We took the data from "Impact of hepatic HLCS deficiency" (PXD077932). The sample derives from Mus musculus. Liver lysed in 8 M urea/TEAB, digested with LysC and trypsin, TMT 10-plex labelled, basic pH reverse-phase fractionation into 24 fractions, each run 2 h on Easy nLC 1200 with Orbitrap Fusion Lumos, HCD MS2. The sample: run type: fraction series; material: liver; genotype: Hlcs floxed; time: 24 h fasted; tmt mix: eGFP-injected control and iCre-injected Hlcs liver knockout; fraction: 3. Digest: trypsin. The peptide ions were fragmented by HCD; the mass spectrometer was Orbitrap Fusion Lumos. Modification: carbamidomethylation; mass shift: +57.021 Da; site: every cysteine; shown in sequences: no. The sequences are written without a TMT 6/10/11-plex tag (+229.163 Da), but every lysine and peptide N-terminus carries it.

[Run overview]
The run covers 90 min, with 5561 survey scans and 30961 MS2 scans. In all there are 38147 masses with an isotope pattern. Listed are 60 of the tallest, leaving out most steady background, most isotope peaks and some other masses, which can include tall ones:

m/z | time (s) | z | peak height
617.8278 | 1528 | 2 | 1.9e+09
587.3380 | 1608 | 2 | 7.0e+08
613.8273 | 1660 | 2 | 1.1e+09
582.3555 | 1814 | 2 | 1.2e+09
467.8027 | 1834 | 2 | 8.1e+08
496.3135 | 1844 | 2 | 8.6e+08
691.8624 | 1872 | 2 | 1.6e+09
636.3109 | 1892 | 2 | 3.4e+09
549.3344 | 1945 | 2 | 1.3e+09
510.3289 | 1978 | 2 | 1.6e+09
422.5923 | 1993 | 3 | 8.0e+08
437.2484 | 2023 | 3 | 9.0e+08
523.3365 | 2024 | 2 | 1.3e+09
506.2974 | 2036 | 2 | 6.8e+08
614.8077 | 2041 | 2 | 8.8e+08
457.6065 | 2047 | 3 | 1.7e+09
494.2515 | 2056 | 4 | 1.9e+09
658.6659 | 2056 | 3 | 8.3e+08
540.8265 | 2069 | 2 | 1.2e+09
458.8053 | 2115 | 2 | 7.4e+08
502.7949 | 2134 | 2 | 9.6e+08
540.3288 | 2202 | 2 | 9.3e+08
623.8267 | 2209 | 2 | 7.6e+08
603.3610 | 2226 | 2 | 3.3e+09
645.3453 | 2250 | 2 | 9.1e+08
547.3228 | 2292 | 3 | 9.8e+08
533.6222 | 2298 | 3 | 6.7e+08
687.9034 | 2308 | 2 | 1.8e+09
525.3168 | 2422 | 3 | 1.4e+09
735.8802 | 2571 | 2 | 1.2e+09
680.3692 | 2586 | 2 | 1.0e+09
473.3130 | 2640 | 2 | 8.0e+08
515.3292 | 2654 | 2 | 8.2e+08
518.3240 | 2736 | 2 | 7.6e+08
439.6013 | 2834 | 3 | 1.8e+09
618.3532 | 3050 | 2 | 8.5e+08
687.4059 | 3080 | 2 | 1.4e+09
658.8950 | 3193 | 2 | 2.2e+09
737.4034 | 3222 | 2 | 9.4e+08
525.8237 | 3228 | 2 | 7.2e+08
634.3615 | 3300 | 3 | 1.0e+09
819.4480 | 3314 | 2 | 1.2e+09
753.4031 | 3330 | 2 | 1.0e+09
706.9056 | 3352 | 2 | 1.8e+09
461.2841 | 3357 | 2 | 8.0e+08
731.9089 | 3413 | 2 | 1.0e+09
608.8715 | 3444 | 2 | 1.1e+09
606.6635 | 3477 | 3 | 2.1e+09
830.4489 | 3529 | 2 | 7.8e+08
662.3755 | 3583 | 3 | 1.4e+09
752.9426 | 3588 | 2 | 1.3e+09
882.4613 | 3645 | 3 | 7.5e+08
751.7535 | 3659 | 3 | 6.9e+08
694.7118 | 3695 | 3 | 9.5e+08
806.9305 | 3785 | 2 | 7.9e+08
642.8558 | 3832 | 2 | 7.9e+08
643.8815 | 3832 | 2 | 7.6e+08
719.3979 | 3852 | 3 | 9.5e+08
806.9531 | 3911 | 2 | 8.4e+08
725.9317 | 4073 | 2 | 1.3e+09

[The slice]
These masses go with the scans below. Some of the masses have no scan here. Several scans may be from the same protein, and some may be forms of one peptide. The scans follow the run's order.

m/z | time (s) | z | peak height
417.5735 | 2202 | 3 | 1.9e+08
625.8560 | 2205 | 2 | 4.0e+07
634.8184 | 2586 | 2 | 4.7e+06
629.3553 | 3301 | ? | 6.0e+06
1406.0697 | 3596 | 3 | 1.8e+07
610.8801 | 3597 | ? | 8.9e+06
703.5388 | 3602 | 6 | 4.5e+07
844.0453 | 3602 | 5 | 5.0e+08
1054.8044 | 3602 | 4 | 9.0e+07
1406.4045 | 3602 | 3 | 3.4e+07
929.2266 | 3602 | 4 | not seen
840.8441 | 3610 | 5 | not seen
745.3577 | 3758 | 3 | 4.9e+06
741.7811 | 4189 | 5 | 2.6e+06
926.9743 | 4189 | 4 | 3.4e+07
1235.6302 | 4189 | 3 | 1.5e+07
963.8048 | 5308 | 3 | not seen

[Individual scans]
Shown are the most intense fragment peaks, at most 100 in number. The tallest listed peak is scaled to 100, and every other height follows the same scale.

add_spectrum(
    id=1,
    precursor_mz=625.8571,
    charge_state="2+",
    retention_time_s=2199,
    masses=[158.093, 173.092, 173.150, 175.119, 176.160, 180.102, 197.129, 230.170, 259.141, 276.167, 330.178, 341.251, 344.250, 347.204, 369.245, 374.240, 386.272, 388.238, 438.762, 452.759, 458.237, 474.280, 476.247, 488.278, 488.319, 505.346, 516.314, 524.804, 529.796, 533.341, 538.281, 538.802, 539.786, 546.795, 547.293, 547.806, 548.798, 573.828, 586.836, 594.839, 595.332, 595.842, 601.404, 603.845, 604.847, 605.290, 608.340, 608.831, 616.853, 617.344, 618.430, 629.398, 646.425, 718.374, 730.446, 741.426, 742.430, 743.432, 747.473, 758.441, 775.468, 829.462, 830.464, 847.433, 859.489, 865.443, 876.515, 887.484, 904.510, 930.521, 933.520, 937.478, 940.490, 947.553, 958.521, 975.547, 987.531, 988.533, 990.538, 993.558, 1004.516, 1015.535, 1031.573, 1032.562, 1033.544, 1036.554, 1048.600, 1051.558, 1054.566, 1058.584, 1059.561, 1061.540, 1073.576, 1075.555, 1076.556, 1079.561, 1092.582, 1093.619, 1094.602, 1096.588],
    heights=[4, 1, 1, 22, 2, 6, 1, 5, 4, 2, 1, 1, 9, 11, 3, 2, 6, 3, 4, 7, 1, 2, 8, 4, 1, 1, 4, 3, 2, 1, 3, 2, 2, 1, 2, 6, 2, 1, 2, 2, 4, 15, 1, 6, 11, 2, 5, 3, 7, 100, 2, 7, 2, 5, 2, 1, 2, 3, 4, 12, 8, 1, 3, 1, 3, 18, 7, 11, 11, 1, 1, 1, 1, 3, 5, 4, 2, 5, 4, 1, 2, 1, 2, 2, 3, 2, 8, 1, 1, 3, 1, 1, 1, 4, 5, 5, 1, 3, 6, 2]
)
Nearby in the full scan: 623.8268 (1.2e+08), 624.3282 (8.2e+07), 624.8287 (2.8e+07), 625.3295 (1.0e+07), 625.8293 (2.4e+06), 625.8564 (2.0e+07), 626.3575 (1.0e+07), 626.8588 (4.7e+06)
Peak annotations: 175.119 is y1+, 276.167 is y2+, 347.204 is y3+, 476.247 is y4+, 605.290 is y5+, 718.374 is y6+, 865.443 is y7+, 386.272 is b1+, 533.341 is b2+, 646.425 is b3+, 775.468 is b4+, 388.238 is b4++, 904.510 is b5+, 452.759 is b5++, 975.547 is b6+, 488.278 is b6++, 538.802 is b7++, 158.093 is y1-NH3+, 259.141 is y2-NH3+, 330.178 is y3-NH3+, 458.237 is y4-H2O+, 847.433 is y7-H2O+, 516.314 is b2-NH3+, 629.398 is b3-NH3+, 758.441 is b4-NH3+, 887.484 is b5-NH3+, 958.521 is b6-NH3+, 1058.584 is b7-H2O+, 1059.561 is b7-NH3+, 529.796 is b7-H2O++, 505.346 is a2+, 618.430 is a3+, 747.473 is a4+, 876.515 is a5+, 947.553 is a6+, 616.853 is precursor-H2O++, 617.344 is precursor-NH3++, 173.092 is int AT, 230.170 is intact tag
Possible sequences:
1. RFLEEATR: very high

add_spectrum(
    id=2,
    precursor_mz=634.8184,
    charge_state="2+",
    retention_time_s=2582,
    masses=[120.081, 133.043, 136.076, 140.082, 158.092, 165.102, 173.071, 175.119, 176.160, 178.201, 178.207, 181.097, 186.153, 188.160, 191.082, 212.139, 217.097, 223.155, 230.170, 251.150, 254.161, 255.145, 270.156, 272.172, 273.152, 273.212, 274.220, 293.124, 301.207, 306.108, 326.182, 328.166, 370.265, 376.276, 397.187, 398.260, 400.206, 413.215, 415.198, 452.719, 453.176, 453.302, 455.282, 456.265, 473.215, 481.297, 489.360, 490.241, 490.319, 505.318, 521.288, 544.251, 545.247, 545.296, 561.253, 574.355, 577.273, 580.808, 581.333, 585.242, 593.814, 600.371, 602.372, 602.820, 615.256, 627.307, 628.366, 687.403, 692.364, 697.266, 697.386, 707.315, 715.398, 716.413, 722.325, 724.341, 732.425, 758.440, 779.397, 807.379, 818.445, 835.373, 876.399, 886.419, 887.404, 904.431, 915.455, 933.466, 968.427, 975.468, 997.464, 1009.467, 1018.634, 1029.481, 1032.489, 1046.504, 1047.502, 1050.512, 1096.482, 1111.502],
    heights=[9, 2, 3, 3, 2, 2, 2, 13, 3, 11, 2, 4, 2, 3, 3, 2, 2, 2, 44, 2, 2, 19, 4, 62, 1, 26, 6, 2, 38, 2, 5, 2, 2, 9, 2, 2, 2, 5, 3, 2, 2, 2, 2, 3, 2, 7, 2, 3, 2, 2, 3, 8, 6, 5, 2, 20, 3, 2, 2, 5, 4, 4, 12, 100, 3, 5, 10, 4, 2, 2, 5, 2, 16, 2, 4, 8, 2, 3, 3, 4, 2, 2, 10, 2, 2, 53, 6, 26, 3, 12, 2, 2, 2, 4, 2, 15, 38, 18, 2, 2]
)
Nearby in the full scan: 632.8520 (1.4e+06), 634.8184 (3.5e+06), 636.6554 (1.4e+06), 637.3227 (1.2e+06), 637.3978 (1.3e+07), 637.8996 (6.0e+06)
Peak annotations: 175.119 is y1+, 272.172 is y2+, 490.241 is y3+, 577.273 is y4+, 724.341 is y5+, 968.427 is y7+, 301.207 is b1+, 398.260 is b2+, 545.296 is b3+, 692.364 is b4+, 779.397 is b5+, 997.464 is b6+, 158.092 is y1-NH3+, 254.161 is y2-H2O+, 255.145 is y2-NH3+, 473.215 is y3-NH3+, 707.315 is y5-NH3+, 807.379 is y6-CH4SO+, 904.431 is y7-CH4SO+, 481.297 is b3-CH4SO+, 628.366 is b4-CH4SO+, 715.398 is b5-CH4SO+, 933.466 is b6-CH4SO+, 273.212 is a1+, 370.265 is a2+, 602.820 is precursor-CH4SO++, 453.176 is int FSW(+31.99), 697.266 is int PM(+15.99)FSW(+31.99), 120.081 is immonium F, 230.170 is intact tag
Possible sequences:
1. APM(+15.99)FSW(+31.99)PR: high

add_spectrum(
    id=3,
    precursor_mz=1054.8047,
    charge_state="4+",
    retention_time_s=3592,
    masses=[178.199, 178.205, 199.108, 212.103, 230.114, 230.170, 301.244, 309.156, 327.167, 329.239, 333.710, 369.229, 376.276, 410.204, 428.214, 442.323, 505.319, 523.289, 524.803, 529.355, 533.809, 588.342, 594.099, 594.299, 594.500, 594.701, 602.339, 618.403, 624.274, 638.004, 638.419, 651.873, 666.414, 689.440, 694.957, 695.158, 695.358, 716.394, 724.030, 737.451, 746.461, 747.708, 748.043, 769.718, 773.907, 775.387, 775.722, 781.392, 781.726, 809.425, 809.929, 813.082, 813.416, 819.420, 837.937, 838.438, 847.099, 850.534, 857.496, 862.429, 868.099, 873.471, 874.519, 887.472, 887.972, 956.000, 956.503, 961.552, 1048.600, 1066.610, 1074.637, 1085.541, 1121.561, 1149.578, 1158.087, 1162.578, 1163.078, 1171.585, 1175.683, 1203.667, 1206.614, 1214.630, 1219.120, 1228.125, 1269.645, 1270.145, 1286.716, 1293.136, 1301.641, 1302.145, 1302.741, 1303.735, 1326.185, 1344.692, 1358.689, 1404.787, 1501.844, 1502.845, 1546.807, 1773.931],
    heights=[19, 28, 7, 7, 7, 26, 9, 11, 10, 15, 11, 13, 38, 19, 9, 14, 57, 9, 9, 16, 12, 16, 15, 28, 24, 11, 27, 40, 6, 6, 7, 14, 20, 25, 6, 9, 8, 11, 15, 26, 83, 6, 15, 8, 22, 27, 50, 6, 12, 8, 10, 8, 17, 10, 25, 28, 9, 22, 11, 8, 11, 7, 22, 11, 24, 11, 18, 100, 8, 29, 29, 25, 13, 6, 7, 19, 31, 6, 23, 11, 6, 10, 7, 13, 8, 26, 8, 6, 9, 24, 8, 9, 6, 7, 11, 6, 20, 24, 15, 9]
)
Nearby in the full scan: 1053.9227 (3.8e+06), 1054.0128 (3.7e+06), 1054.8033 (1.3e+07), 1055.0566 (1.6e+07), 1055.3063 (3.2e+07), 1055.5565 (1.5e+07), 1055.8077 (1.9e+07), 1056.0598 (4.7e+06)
Peak annotations: 376.276 is y1+, 505.319 is y2+, 618.403 is y3+, 689.440 is y4+, 746.461 is y5+, 874.519 is y6+, 961.552 is y7+, 1074.637 is y8+, 1175.683 is y9+, 588.342 is y9++, 1303.735 is y10+, 1404.787 is y11+, 1501.844 is y12+, 329.239 is b1+, 442.323 is b2+, 529.355 is b3+, 666.414 is b4+, 333.710 is b4++, 737.451 is b5+, 369.229 is b5++, 850.534 is b6+, 1066.610 is b8+, 533.809 is b8++, 1203.667 is b9+, 602.339 is b9++, 1302.741 is b10+, 651.873 is b10++, 716.394 is b11++, 1546.807 is b12+, 773.907 is b12++, 809.425 is b13++, 837.937 is b14++, 1773.931 is b15+, 887.472 is b15++, 956.000 is b16++, 1085.541 is b19++, 724.030 is b19+++, 747.708 is b20+++, 1171.585 is b21++, 781.392 is b21+++, 1228.125 is b22++, 1301.641 is b23++, 868.099 is b23+++, 857.496 is y6-NH3+, 1286.716 is y10-NH3+, 1048.600 is b8-H2O+, 524.803 is b8-H2O++, 1162.578 is b21-H2O++, 1219.120 is b22-H2O++, 301.244 is a1+, 638.419 is a4+, 199.108 is int PT, 212.103 is int TQ-H2O, 230.114 is int TQ, 309.156 is int PTQ-H2O, 327.167 is int PTQ, 428.214 is int PTQT, 230.170 is intact tag, 748.043 is b20+++ iso1, 781.726 is b21+++ iso1, 809.929 is b13++ iso1, 838.438 is b14++ iso1, 956.503 is b16++ iso1, 1163.078 is b21-H2O++ iso1, 1302.145 is b23++ iso1, 1502.845 is y12+ iso1
Possible sequences:
1. VISHAISEHVEDAGVHSGDATLM(+15.99)LPTQTISQGAIEK: very high

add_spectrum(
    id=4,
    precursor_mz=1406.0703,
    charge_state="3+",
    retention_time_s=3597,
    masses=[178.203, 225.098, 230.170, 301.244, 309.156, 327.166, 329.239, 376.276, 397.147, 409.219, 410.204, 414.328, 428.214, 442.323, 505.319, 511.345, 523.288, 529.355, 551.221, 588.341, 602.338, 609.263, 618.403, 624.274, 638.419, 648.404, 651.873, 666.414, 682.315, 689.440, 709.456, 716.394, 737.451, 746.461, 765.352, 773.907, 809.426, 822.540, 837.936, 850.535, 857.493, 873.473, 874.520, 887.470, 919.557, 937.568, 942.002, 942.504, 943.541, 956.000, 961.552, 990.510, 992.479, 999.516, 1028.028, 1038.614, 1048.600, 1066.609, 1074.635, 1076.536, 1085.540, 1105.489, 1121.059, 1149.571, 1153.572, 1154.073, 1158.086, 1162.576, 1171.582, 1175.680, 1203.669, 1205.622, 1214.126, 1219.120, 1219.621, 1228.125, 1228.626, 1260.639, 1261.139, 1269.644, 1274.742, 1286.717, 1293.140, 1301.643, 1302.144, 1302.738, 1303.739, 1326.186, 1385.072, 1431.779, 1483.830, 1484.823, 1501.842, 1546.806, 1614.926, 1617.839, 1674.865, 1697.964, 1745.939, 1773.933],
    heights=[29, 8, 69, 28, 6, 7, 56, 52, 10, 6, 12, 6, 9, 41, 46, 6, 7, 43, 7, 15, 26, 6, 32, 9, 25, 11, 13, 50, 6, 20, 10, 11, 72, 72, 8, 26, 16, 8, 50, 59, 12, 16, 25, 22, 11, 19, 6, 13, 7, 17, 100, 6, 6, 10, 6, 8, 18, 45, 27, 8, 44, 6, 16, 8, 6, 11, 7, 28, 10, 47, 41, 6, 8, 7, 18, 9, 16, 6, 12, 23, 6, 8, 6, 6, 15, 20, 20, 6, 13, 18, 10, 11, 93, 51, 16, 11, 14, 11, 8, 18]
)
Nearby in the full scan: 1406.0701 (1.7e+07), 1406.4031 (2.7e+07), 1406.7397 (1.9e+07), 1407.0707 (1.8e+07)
The same neutral mass as scan 3, at another charge and at about the same time. The peaks in common include scan 3's y5+, y6+, y7+, y8+, y9+, y9++, y10+ and y12+.
Peak annotations: 376.276 is y1+, 505.319 is y2+, 618.403 is y3+, 689.440 is y4+, 746.461 is y5+, 874.520 is y6+, 961.552 is y7+, 1074.635 is y8+, 1175.680 is y9+, 588.341 is y9++, 1303.739 is y10+, 1501.842 is y12+, 1614.926 is y13+, 329.239 is b1+, 442.323 is b2+, 529.355 is b3+, 666.414 is b4+, 737.451 is b5+, 850.535 is b6+, 937.568 is b7+, 1066.609 is b8+, 1203.669 is b9+, 602.338 is b9++, 1302.738 is b10+, 651.873 is b10++, 1431.779 is b11+, 716.394 is b11++, 1546.806 is b12+, 773.907 is b12++, 1617.839 is b13+, 809.426 is b13++, 1674.865 is b14+, 837.936 is b14++, 1773.933 is b15+, 887.470 is b15++, 956.000 is b16++, 999.516 is b17++, 1028.028 is b18++, 1085.540 is b19++, 1121.059 is b20++, 1171.582 is b21++, 1228.125 is b22++, 1301.643 is b23++, 857.493 is y6-NH3+, 943.541 is y7-H2O+, 1286.717 is y10-NH3+, 1483.830 is y12-H2O+, 1484.823 is y12-NH3+, 1697.964 is y14-CH4SO+, 511.345 is b3-H2O+, 648.404 is b4-H2O+, 919.557 is b7-H2O+, 1048.600 is b8-H2O+, 990.510 is b17-H2O++, 1076.536 is b19-H2O++, 1162.576 is b21-H2O++, 1219.120 is b22-H2O++, 301.244 is a1+, 414.328 is a2+, 638.419 is a4+, 709.456 is a5+, 822.540 is a6+, 1038.614 is a8+, 1274.742 is a10+, 1745.939 is a15+, 225.098 is int SH, 309.156 is int PTQ-H2O, 327.166 is int PTQ, 397.147 is int HSGD, 409.219 is int ISHA, 428.214 is int PTQT, 230.170 is intact tag, 1219.621 is b22-H2O++ iso1, 1228.626 is b22++ iso1, 1302.144 is b23++ iso1
Possible sequences:
1. VISHAISEHVEDAGVHSGDATLM(+15.99)LPTQTISQGAIEK: very high

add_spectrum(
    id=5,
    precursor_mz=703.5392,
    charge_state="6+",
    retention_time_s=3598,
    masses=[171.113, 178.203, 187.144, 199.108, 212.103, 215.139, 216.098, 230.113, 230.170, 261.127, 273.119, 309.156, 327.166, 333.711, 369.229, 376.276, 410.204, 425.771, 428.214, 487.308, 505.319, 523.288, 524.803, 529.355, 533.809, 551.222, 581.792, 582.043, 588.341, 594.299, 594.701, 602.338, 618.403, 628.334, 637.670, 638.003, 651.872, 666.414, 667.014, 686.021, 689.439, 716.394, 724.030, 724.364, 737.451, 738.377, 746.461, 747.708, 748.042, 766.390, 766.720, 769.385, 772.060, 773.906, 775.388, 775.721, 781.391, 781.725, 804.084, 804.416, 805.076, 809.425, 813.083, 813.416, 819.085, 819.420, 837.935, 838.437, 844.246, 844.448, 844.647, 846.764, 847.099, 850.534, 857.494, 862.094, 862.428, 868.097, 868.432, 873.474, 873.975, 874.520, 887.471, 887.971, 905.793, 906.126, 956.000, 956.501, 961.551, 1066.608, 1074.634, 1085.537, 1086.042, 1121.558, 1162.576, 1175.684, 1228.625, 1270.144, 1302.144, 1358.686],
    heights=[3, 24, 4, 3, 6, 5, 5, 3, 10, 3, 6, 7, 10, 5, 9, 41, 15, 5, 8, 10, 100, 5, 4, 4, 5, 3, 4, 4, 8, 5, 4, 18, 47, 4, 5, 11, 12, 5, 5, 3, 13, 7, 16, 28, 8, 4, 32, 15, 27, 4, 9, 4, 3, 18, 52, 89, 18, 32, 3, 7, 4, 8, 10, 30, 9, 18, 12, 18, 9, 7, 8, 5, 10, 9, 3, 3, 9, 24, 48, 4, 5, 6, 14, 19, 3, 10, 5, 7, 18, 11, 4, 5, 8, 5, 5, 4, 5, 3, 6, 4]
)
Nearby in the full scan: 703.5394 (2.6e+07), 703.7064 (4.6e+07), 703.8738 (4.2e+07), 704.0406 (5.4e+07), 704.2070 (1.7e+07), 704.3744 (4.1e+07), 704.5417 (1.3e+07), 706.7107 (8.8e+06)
Same neutral mass as scan 3, in a different charge state and at about the same time. The peaks in common include that scan's y3+, y4+, y5+, y6+, y7+, y8+, y9+ and y9++.
Peak annotations: 376.276 is y1+, 505.319 is y2+, 618.403 is y3+, 689.439 is y4+, 746.461 is y5+, 874.520 is y6+, 961.551 is y7+, 1074.634 is y8+, 1175.684 is y9+, 588.341 is y9++, 529.355 is b3+, 666.414 is b4+, 333.711 is b4++, 737.451 is b5+, 369.229 is b5++, 850.534 is b6+, 425.771 is b6++, 1066.608 is b8+, 533.809 is b8++, 602.338 is b9++, 651.872 is b10++, 716.394 is b11++, 773.906 is b12++, 809.425 is b13++, 837.935 is b14++, 887.471 is b15++, 956.000 is b16++, 637.670 is b16+++, 1085.537 is b19++, 724.030 is b19+++, 747.708 is b20+++, 781.391 is b21+++, 819.085 is b22+++, 868.097 is b23+++, 905.793 is b24+++, 487.308 is y2-H2O+, 857.494 is y6-NH3+, 524.803 is b8-H2O++, 1162.576 is b21-H2O++, 171.113 is int PT-CO, 187.144 is int TL-CO, 199.108 is int PT, 212.103 is int TQ-H2O, 215.139 is int TL, 216.098 is int SQ, 230.113 is int TQ, 261.127 is int LM(+15.99), 273.119 is int SQG, 309.156 is int PTQ-H2O, 327.166 is int PTQ, 428.214 is int PTQT, 628.334 is int PTQTIS, 230.170 is intact tag, 638.003 is b16+++ iso1, 724.364 is b19+++ iso1, 748.042 is b20+++ iso1, 781.725 is b21+++ iso1, 819.420 is b22+++ iso1, 838.437 is b14++ iso1, 868.432 is b23+++ iso1, 887.971 is b15++ iso1, 906.126 is b24+++ iso1, 956.501 is b16++ iso1, 1086.042 is b19++ iso1
Possible sequences:
1. VISHAISEHVEDAGVHSGDATLM(+15.99)LPTQTISQGAIEK: very high

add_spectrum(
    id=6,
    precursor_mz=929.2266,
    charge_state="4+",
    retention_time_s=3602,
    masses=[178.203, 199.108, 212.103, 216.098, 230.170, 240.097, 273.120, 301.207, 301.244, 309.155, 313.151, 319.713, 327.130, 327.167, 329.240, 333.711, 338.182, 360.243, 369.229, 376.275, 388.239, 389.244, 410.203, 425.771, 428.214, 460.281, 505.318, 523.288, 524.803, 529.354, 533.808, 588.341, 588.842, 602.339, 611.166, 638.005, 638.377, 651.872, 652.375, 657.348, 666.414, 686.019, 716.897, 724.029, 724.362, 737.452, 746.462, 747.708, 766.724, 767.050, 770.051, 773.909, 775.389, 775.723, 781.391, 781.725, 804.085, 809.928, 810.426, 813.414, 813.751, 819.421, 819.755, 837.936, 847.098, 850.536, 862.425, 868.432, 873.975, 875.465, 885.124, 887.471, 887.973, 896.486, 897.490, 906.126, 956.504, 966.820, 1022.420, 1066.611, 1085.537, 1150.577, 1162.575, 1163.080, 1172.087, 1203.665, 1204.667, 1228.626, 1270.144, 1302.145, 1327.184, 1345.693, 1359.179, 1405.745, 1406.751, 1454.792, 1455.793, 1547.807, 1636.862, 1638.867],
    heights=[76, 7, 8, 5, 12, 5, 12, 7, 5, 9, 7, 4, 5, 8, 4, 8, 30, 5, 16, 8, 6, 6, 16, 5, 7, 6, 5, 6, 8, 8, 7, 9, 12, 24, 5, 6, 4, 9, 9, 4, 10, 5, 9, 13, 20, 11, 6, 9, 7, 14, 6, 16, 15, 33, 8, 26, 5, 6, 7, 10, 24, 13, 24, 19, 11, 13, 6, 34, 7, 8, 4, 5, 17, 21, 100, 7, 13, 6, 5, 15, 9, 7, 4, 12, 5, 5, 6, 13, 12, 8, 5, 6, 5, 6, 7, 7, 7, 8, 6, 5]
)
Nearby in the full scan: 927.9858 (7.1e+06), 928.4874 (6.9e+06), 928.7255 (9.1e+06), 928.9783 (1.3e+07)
Against scan 4, the neutral mass is about 502.31 Da lighter. Shared peaks include that scan's b8+, b9+, b9++, b10++, b12++, b14++, b15++ and b19++.
Peak annotations: 588.341 is y6+, 329.240 is b1+, 529.354 is b3+, 666.414 is b4+, 333.711 is b4++, 737.452 is b5+, 369.229 is b5++, 850.536 is b6+, 425.771 is b6++, 1066.611 is b8+, 533.808 is b8++, 1203.665 is b9+, 602.339 is b9++, 651.872 is b10++, 773.909 is b12++, 837.936 is b14++, 887.471 is b15++, 1085.537 is b19++, 724.029 is b19+++, 747.708 is b20+++, 781.391 is b21+++, 1455.793 is y14-H2O+, 460.281 is b7-H2O++, 524.803 is b8-H2O++, 1162.575 is b21-H2O++, 301.244 is a1+, 273.120 is int SQG, 309.155 is int PTQ-H2O, 327.167 is int PTQ, 338.182 is int ISH, 428.214 is int PTQT, 230.170 is intact tag, 652.375 is b10++ iso1, 724.362 is b19+++ iso1, 1204.667 is b9+ iso1
Possible sequences:
1. VISHAISEHVEDAGVHSGDATLMLPTQTISQGAI: high

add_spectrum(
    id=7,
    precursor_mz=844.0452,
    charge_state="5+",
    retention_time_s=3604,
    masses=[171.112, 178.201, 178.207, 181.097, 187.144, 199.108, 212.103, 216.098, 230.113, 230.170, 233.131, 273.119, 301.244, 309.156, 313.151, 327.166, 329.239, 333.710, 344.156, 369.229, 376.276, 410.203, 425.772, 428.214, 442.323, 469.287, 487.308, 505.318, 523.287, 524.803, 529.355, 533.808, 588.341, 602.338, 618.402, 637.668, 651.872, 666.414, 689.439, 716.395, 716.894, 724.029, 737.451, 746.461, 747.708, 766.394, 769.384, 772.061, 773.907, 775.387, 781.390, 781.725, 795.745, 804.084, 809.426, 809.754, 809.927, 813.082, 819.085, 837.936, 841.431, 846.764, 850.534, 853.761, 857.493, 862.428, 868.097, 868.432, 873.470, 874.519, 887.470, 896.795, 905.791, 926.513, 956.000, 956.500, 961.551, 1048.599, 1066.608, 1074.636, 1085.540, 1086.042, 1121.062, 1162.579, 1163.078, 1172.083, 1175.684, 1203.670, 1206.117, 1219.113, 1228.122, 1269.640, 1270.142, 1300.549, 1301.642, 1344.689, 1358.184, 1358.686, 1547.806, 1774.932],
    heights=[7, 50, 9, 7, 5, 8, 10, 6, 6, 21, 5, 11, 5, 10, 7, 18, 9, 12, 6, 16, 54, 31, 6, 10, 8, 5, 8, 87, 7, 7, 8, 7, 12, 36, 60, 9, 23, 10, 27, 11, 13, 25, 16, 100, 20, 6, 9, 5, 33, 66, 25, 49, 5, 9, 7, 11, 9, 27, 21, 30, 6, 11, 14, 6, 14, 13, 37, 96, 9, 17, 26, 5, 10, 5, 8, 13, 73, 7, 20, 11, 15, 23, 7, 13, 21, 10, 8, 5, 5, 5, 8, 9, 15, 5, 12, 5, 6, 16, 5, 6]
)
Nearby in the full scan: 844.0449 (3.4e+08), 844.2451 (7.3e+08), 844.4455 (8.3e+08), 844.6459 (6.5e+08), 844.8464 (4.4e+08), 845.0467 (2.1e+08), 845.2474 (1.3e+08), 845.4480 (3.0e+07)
The same neutral mass as scan 3, at another charge and at about the same time. Shared peaks include scan 3's y3+, y4+, y5+, y6+, y7+, y8+, y9+ and y9++.
Peak annotations: 376.276 is y1+, 505.318 is y2+, 618.402 is y3+, 689.439 is y4+, 746.461 is y5+, 874.519 is y6+, 961.551 is y7+, 1074.636 is y8+, 1175.684 is y9+, 588.341 is y9++, 329.239 is b1+, 442.323 is b2+, 529.355 is b3+, 666.414 is b4+, 333.710 is b4++, 737.451 is b5+, 369.229 is b5++, 850.534 is b6+, 425.772 is b6++, 469.287 is b7++, 1066.608 is b8+, 533.808 is b8++, 1203.670 is b9+, 602.338 is b9++, 651.872 is b10++, 716.395 is b11++, 773.907 is b12++, 809.426 is b13++, 837.936 is b14++, 887.470 is b15++, 956.000 is b16++, 637.668 is b16+++, 1085.540 is b19++, 724.029 is b19+++, 1121.062 is b20++, 747.708 is b20+++, 781.390 is b21+++, 1228.122 is b22++, 819.085 is b22+++, 1301.642 is b23++, 868.097 is b23+++, 1358.184 is b24++, 905.791 is b24+++, 487.308 is y2-H2O+, 857.493 is y6-NH3+, 1048.599 is b8-H2O+, 524.803 is b8-H2O++, 1162.579 is b21-H2O++, 1219.113 is b22-H2O++, 301.244 is a1+, 171.112 is int PT-CO, 181.097 is int PT-H2O, 199.108 is int PT, 212.103 is int TQ-H2O, 216.098 is int SQ, 230.113 is int TQ, 273.119 is int SQG, 309.156 is int PTQ-H2O, 327.166 is int PTQ, 344.156 is int SQGA, 428.214 is int PTQT, 230.170 is intact tag, 716.894 is b11++ iso1, 781.725 is b21+++ iso1, 809.927 is b13++ iso1, 868.432 is b23+++ iso1, 956.500 is b16++ iso1, 1086.042 is b19++ iso1, 1163.078 is b21-H2O++ iso1, 1358.686 is b24++ iso1
Possible sequences:
1. VISHAISEHVEDAGVHSGDATLM(+15.99)LPTQTISQGAIEK: very high

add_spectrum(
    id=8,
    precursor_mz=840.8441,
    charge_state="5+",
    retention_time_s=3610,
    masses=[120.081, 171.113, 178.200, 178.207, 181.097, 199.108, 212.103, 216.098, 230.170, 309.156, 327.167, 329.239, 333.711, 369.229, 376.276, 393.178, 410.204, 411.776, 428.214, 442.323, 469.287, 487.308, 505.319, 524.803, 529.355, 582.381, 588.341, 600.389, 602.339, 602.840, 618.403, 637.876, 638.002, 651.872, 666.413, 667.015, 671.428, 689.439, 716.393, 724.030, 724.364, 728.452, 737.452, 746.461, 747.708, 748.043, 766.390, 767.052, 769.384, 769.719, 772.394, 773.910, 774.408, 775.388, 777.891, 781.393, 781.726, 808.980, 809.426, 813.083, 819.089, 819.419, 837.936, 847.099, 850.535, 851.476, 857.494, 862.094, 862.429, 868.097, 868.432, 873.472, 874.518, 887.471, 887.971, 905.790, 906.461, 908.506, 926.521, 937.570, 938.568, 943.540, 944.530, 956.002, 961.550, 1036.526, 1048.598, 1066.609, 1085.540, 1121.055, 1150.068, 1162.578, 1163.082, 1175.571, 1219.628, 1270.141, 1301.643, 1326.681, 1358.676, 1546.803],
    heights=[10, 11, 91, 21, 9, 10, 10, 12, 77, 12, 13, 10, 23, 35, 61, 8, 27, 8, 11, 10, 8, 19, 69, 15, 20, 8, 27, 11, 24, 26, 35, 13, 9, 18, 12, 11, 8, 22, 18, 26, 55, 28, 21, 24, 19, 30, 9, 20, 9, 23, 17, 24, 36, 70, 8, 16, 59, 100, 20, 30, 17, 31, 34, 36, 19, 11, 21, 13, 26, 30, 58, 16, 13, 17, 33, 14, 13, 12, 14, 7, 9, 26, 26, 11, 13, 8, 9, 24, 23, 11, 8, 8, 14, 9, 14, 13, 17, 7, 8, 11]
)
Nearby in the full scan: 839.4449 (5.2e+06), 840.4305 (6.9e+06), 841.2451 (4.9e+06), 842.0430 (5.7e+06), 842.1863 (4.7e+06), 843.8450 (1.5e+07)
Against scan 4, this peptide measures about 16.00 Da lighter. The peaks in common include that scan's y1+, y2+, y3+, y4+, y5+, y6+, y7+ and y9++.
Peak annotations: 376.276 is y1+, 505.319 is y2+, 618.403 is y3+, 689.439 is y4+, 746.461 is y5+, 874.518 is y6+, 961.550 is y7+, 588.341 is y9++, 329.239 is b1+, 442.323 is b2+, 529.355 is b3+, 666.413 is b4+, 333.711 is b4++, 737.452 is b5+, 369.229 is b5++, 850.535 is b6+, 937.570 is b7+, 469.287 is b7++, 1066.609 is b8+, 602.339 is b9++, 651.872 is b10++, 716.393 is b11++, 1546.803 is b12+, 773.910 is b12++, 809.426 is b13++, 837.936 is b14++, 887.471 is b15++, 956.002 is b16++, 1085.540 is b19++, 724.030 is b19+++, 1121.055 is b20++, 747.708 is b20+++, 781.393 is b21+++, 819.089 is b22+++, 487.308 is y2-H2O+, 600.389 is y3-H2O+, 671.428 is y4-H2O+, 728.452 is y5-H2O+, 857.494 is y6-NH3+, 943.540 is y7-H2O+, 944.530 is y7-NH3+, 1048.598 is b8-H2O+, 524.803 is b8-H2O++, 1162.578 is b21-H2O++, 171.113 is int PT-CO, 181.097 is int PT-H2O, 199.108 is int PT, 216.098 is int SQ, 309.156 is int PTQ-H2O, 327.167 is int PTQ, 428.214 is int PTQT, 230.170 is intact tag, 602.840 is b9++ iso1, 724.364 is b19+++ iso1, 748.043 is b20+++ iso1, 774.408 is b12++ iso1, 819.419 is b22+++ iso1, 887.971 is b15++ iso1, 938.568 is b7+ iso1, 1163.082 is b21-H2O++ iso1
Possible sequences:
1. VISHAISEHVEDAGVHSGDATLMLPTQTISQGAIEK: very high

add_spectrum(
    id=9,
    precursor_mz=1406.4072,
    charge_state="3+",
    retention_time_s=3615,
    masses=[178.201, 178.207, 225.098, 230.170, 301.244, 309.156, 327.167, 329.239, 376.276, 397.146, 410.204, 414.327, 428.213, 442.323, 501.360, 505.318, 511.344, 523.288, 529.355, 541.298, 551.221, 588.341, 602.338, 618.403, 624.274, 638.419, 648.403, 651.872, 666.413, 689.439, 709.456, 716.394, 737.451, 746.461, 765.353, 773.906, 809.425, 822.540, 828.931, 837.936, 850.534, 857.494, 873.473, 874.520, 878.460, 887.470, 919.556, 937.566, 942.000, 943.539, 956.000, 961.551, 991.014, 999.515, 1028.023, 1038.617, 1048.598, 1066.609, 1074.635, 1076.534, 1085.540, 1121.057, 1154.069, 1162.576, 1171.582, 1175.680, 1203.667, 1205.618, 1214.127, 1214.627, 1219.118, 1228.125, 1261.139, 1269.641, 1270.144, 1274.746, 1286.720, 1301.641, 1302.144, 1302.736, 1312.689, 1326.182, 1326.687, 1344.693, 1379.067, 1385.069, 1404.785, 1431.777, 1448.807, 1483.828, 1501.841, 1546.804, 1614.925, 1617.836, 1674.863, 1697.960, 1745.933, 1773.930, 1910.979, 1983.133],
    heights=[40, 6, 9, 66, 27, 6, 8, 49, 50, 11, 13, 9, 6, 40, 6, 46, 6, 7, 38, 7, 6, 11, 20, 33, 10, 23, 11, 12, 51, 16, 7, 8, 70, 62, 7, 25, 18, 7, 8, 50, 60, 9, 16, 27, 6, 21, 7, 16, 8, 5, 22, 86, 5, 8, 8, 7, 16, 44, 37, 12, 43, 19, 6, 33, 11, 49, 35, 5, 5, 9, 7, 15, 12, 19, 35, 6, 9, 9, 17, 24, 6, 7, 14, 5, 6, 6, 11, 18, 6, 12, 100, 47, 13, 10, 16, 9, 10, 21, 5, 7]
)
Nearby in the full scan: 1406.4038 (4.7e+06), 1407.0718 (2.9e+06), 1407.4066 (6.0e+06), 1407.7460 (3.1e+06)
Peak annotations: 376.276 is y1+, 505.318 is y2+, 618.403 is y3+, 689.439 is y4+, 746.461 is y5+, 874.520 is y6+, 961.551 is y7+, 1074.635 is y8+, 1175.680 is y9+, 588.341 is y9++, 1404.785 is y11+, 1501.841 is y12+, 1614.925 is y13+, 329.239 is b1+, 442.323 is b2+, 529.355 is b3+, 666.413 is b4+, 737.451 is b5+, 850.534 is b6+, 937.566 is b7+, 1066.609 is b8+, 1203.667 is b9+, 602.338 is b9++, 1302.736 is b10+, 651.872 is b10++, 1431.777 is b11+, 716.394 is b11++, 1546.804 is b12+, 773.906 is b12++, 1617.836 is b13+, 809.425 is b13++, 1674.863 is b14+, 837.936 is b14++, 1773.930 is b15+, 887.470 is b15++, 1910.979 is b16+, 956.000 is b16++, 999.515 is b17++, 1028.023 is b18++, 1085.540 is b19++, 1121.057 is b20++, 1171.582 is b21++, 1228.125 is b22++, 1301.641 is b23++, 857.494 is y6-NH3+, 943.539 is y7-H2O+, 1286.720 is y10-NH3+, 1483.828 is y12-H2O+, 1697.960 is y14-CH4SO+, 1983.133 is y17-CH4SO+, 1326.687 is y24-H2O++, 511.344 is b3-H2O+, 648.403 is b4-H2O+, 919.556 is b7-H2O+, 1048.598 is b8-H2O+, 828.931 is b14-H2O++, 878.460 is b15-H2O++, 1076.534 is b19-H2O++, 1162.576 is b21-H2O++, 1219.118 is b22-H2O++, 301.244 is a1+, 414.327 is a2+, 501.360 is a3+, 638.419 is a4+, 709.456 is a5+, 822.540 is a6+, 1038.617 is a8+, 1274.746 is a10+, 1745.933 is a15+, 225.098 is int SH, 309.156 is int PTQ-H2O, 327.167 is int PTQ, 397.146 is int HSGD, 428.213 is int PTQT, 541.298 is int PTQTI, 230.170 is intact tag, 1302.144 is b23++ iso1
Possible sequences:
1. VISHAISEHVEDAGVHSGDATLM(+15.99)LPTQTISQGAIEK as its M+1 isotope: very high

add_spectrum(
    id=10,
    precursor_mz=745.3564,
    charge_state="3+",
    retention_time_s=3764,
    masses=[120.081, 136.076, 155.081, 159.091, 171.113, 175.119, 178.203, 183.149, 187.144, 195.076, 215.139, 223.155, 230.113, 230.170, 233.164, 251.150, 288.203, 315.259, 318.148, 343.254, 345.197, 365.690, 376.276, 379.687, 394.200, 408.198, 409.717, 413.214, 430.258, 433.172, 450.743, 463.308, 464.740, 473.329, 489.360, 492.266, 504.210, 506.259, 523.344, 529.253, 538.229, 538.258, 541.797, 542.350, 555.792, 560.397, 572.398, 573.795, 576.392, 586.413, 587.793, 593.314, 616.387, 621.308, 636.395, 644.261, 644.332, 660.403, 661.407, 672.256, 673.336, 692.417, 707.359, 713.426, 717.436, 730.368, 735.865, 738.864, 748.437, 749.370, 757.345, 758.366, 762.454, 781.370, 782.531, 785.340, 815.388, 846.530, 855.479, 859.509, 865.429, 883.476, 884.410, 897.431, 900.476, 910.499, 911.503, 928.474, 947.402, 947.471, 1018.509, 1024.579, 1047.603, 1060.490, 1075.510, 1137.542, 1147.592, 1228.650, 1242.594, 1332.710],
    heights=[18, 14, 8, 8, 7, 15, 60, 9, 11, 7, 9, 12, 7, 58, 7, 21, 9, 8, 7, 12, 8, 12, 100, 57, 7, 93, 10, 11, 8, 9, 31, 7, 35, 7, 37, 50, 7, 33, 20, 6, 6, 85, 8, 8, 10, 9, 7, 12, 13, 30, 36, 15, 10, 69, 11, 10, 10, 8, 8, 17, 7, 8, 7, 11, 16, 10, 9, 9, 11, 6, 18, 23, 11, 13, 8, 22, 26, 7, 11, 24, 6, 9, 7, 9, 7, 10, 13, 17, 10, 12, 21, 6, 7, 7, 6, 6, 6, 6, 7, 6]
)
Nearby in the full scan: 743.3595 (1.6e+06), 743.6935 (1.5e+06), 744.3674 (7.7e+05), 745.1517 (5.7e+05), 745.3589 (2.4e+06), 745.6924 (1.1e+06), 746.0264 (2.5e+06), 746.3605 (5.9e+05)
Peak annotations: 413.214 is y4+, 673.336 is y6+, 947.402 is y9+, 1060.490 is y10+, 492.266 is b2+, 621.308 is b3+, 758.366 is b4+, 379.687 is b4++, 815.388 is b5+, 408.198 is b5++, 928.474 is b6+, 464.740 is b6++, 1075.510 is b7+, 538.258 is b7++, 587.793 is b8++, 644.332 is b9++, 781.370 is b12++, 1242.594 is y12-CH4SO+, 529.253 is b7-H2O++, 593.314 is a3+, 730.368 is a4+, 900.476 is a6+, 318.148 is int GIM(+15.99), 120.081 is immonium F, 136.076 is immonium Y, 230.170 is intact tag
Possible sequences:
1. FDEHGIM(+15.99)VLGCGPYHIGS: very high

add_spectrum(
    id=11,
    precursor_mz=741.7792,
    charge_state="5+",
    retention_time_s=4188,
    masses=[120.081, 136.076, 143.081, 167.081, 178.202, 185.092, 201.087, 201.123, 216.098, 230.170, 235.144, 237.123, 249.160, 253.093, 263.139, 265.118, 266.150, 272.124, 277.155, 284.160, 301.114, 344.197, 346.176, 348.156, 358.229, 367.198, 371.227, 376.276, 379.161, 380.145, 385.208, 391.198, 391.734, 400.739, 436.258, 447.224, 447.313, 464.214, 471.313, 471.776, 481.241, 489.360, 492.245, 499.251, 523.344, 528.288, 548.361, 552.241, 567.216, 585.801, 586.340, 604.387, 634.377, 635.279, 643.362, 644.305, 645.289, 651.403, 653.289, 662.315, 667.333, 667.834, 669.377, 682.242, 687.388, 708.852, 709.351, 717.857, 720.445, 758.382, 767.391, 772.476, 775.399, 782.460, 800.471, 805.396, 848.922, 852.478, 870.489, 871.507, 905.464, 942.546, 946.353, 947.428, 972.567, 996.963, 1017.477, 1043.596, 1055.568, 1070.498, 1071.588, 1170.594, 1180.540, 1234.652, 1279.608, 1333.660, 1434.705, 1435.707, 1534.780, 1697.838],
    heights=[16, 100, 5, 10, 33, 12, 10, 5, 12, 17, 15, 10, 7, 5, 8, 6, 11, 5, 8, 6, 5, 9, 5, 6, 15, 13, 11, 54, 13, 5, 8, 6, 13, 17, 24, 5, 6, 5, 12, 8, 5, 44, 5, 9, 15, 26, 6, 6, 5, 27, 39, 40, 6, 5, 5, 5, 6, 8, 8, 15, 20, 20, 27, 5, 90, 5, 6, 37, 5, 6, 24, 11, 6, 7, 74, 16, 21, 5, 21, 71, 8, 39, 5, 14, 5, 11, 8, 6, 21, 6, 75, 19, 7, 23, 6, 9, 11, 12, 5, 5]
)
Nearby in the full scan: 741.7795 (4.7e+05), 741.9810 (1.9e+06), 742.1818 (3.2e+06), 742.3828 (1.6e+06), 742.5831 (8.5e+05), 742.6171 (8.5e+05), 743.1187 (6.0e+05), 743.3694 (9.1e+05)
Peak annotations: 376.276 is y1+, 489.360 is y2+, 604.387 is y3+, 371.227 is y4++, 870.489 is y5+, 1055.568 is y7+, 528.288 is y7++, 1170.594 is y8+, 585.801 is y8++, 1333.660 is y9+, 667.333 is y9++, 1434.705 is y10+, 717.857 is y10++, 767.391 is y11++, 848.922 is y12++, 905.464 is y13++, 358.229 is b1+, 471.313 is b2+, 586.340 is b3+, 687.388 is b4+, 800.471 is b5+, 871.507 is b6+, 942.546 is b7+, 1071.588 is b8+, 1234.652 is b9+, 852.478 is y5-H2O+, 708.852 is y10-H2O++, 758.382 is y11-H2O++, 669.377 is b4-H2O+, 782.460 is b5-H2O+, 772.476 is a5+, 1043.596 is a8+, 143.081 is int AA, 167.081 is int PS-H2O, 185.092 is int PS, 201.087 is int AE, 201.123 is int VT, 216.098 is int TN, 235.144 is int YV-CO, 237.123 is int TY-CO, 249.160 is int YL-CO, 253.093 is int HD, 263.139 is int YV, 265.118 is int TY, 266.150 is int PSV-H2O, 272.124 is int AAE, 277.155 is int YL, 284.160 is int PSV, 301.114 is int N(+0.98)GQ, 348.156 is int YPS, 379.161 is int TNY, 380.145 is int TYN(+0.98), 385.208 is int LAAE, 391.198 is int NYL, 447.224 is int YPSV, 492.245 is int TNYL, 499.251 is int PSVTN, 662.315 is int PSVTNY, 136.076 is immonium Y, 230.170 is intact tag, 667.834 is y9++ iso1, 709.351 is y10-H2O++ iso1, 1435.707 is y10+ iso1
Possible sequences:
1. QIDTLAAEYPSVTNYLYVTYN(+0.98)GQEHDIK: very high

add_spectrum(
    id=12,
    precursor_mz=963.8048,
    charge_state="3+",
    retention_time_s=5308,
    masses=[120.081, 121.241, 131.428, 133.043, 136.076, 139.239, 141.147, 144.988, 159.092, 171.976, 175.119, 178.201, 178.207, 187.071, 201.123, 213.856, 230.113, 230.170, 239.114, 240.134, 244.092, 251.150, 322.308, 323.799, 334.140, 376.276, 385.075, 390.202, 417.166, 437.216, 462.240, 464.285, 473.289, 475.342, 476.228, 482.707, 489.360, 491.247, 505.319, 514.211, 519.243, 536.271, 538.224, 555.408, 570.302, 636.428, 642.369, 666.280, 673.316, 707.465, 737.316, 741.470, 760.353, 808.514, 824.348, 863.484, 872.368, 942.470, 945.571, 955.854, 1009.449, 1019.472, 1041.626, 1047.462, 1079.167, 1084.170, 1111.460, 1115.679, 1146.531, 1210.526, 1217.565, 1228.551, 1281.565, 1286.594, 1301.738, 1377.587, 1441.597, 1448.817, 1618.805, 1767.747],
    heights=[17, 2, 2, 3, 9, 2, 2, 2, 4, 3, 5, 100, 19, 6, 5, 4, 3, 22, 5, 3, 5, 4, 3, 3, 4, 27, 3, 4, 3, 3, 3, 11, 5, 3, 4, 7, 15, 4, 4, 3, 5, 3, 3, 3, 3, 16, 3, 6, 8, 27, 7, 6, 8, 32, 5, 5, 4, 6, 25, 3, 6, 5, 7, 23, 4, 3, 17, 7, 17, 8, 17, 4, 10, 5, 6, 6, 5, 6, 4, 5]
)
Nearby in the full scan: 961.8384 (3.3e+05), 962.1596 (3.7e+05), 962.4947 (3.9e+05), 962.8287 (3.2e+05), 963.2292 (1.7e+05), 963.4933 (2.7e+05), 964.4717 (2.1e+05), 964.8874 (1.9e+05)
Peak annotations: 376.276 is y1+, 489.360 is y2+, 636.428 is y3+, 707.465 is y4+, 808.514 is y5+, 945.571 is y6+, 473.289 is y6++, 1115.679 is y8+, 1301.738 is y10+, 1448.817 is y11+, 390.202 is b1+, 519.243 is b2+, 666.280 is b3+, 737.316 is b4+, 824.348 is b5+, 1111.460 is b8+, 1210.526 is b9+, 1281.565 is b10+, 1441.597 is b11+, 464.285 is y6-H2O++, 1041.626 is y7-NH3+, 642.369 is y10-H2O++, 673.316 is b4-CH4SO+, 760.353 is b5-CH4SO+, 1047.462 is b8-CH4SO+, 1146.531 is b9-CH4SO+, 1217.565 is b10-CH4SO+, 1767.747 is b15-CH4SO+, 491.247 is a2+, 942.470 is precursor-CH4SO+++, 187.071 is int GE, 239.114 is int HT, 244.092 is int GEG, 251.150 is int IH, 334.140 is int FGE, 437.216 is int EGIH, 120.081 is immonium F, 133.043 is immonium C(cam), 230.170 is intact tag
Possible sequences:
1. CEM(+15.99)ASTGEVACFGEGIHTAFLK: very high

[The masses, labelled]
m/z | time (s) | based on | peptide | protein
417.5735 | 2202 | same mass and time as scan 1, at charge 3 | RFLEEATR | Cps1
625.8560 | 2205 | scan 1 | RFLEEATR | Cps1
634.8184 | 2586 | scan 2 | APM(+15.99)FSW(+31.99)PR | Cps1
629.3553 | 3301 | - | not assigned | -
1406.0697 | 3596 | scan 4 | VISHAISEHVEDAGVHSGDATLM(+15.99)LPTQTISQGAIEK | Cps1
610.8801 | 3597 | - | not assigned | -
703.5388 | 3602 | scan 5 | VISHAISEHVEDAGVHSGDATLM(+15.99)LPTQTISQGAIEK | Cps1
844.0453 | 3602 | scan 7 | VISHAISEHVEDAGVHSGDATLM(+15.99)LPTQTISQGAIEK | Cps1
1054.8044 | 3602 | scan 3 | VISHAISEHVEDAGVHSGDATLM(+15.99)LPTQTISQGAIEK | Cps1
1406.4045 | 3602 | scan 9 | VISHAISEHVEDAGVHSGDATLM(+15.99)LPTQTISQGAIEK as its M+1 isotope | Cps1
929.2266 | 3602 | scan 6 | VISHAISEHVEDAGVHSGDATLMLPTQTISQGAI | Cps1
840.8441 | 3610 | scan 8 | VISHAISEHVEDAGVHSGDATLMLPTQTISQGAIEK | Cps1
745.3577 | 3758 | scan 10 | FDEHGIM(+15.99)VLGCGPYHIGS | Cps1
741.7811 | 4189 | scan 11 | QIDTLAAEYPSVTNYLYVTYN(+0.98)GQEHDIK | Cps1
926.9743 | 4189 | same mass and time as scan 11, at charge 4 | QIDTLAAEYPSVTNYLYVTYN(+0.98)GQEHDIK | Cps1
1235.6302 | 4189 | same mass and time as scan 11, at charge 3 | QIDTLAAEYPSVTNYLYVTYN(+0.98)GQEHDIK | Cps1
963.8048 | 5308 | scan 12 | CEM(+15.99)ASTGEVACFGEGIHTAFLK | Cps1

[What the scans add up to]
- Scans 1, 2, 3, 4, 5, 6, 7, 8, 9, 10, 11 and 12: 7 peptides of Carbamoyl-phosphate synthase [ammonia], mitochondrial (Cps1, Q8C196). These scans cover residues 943-988, 1150-1157, 1187-1222, 1310-1317 and 1327-1348 of its 1500 residues.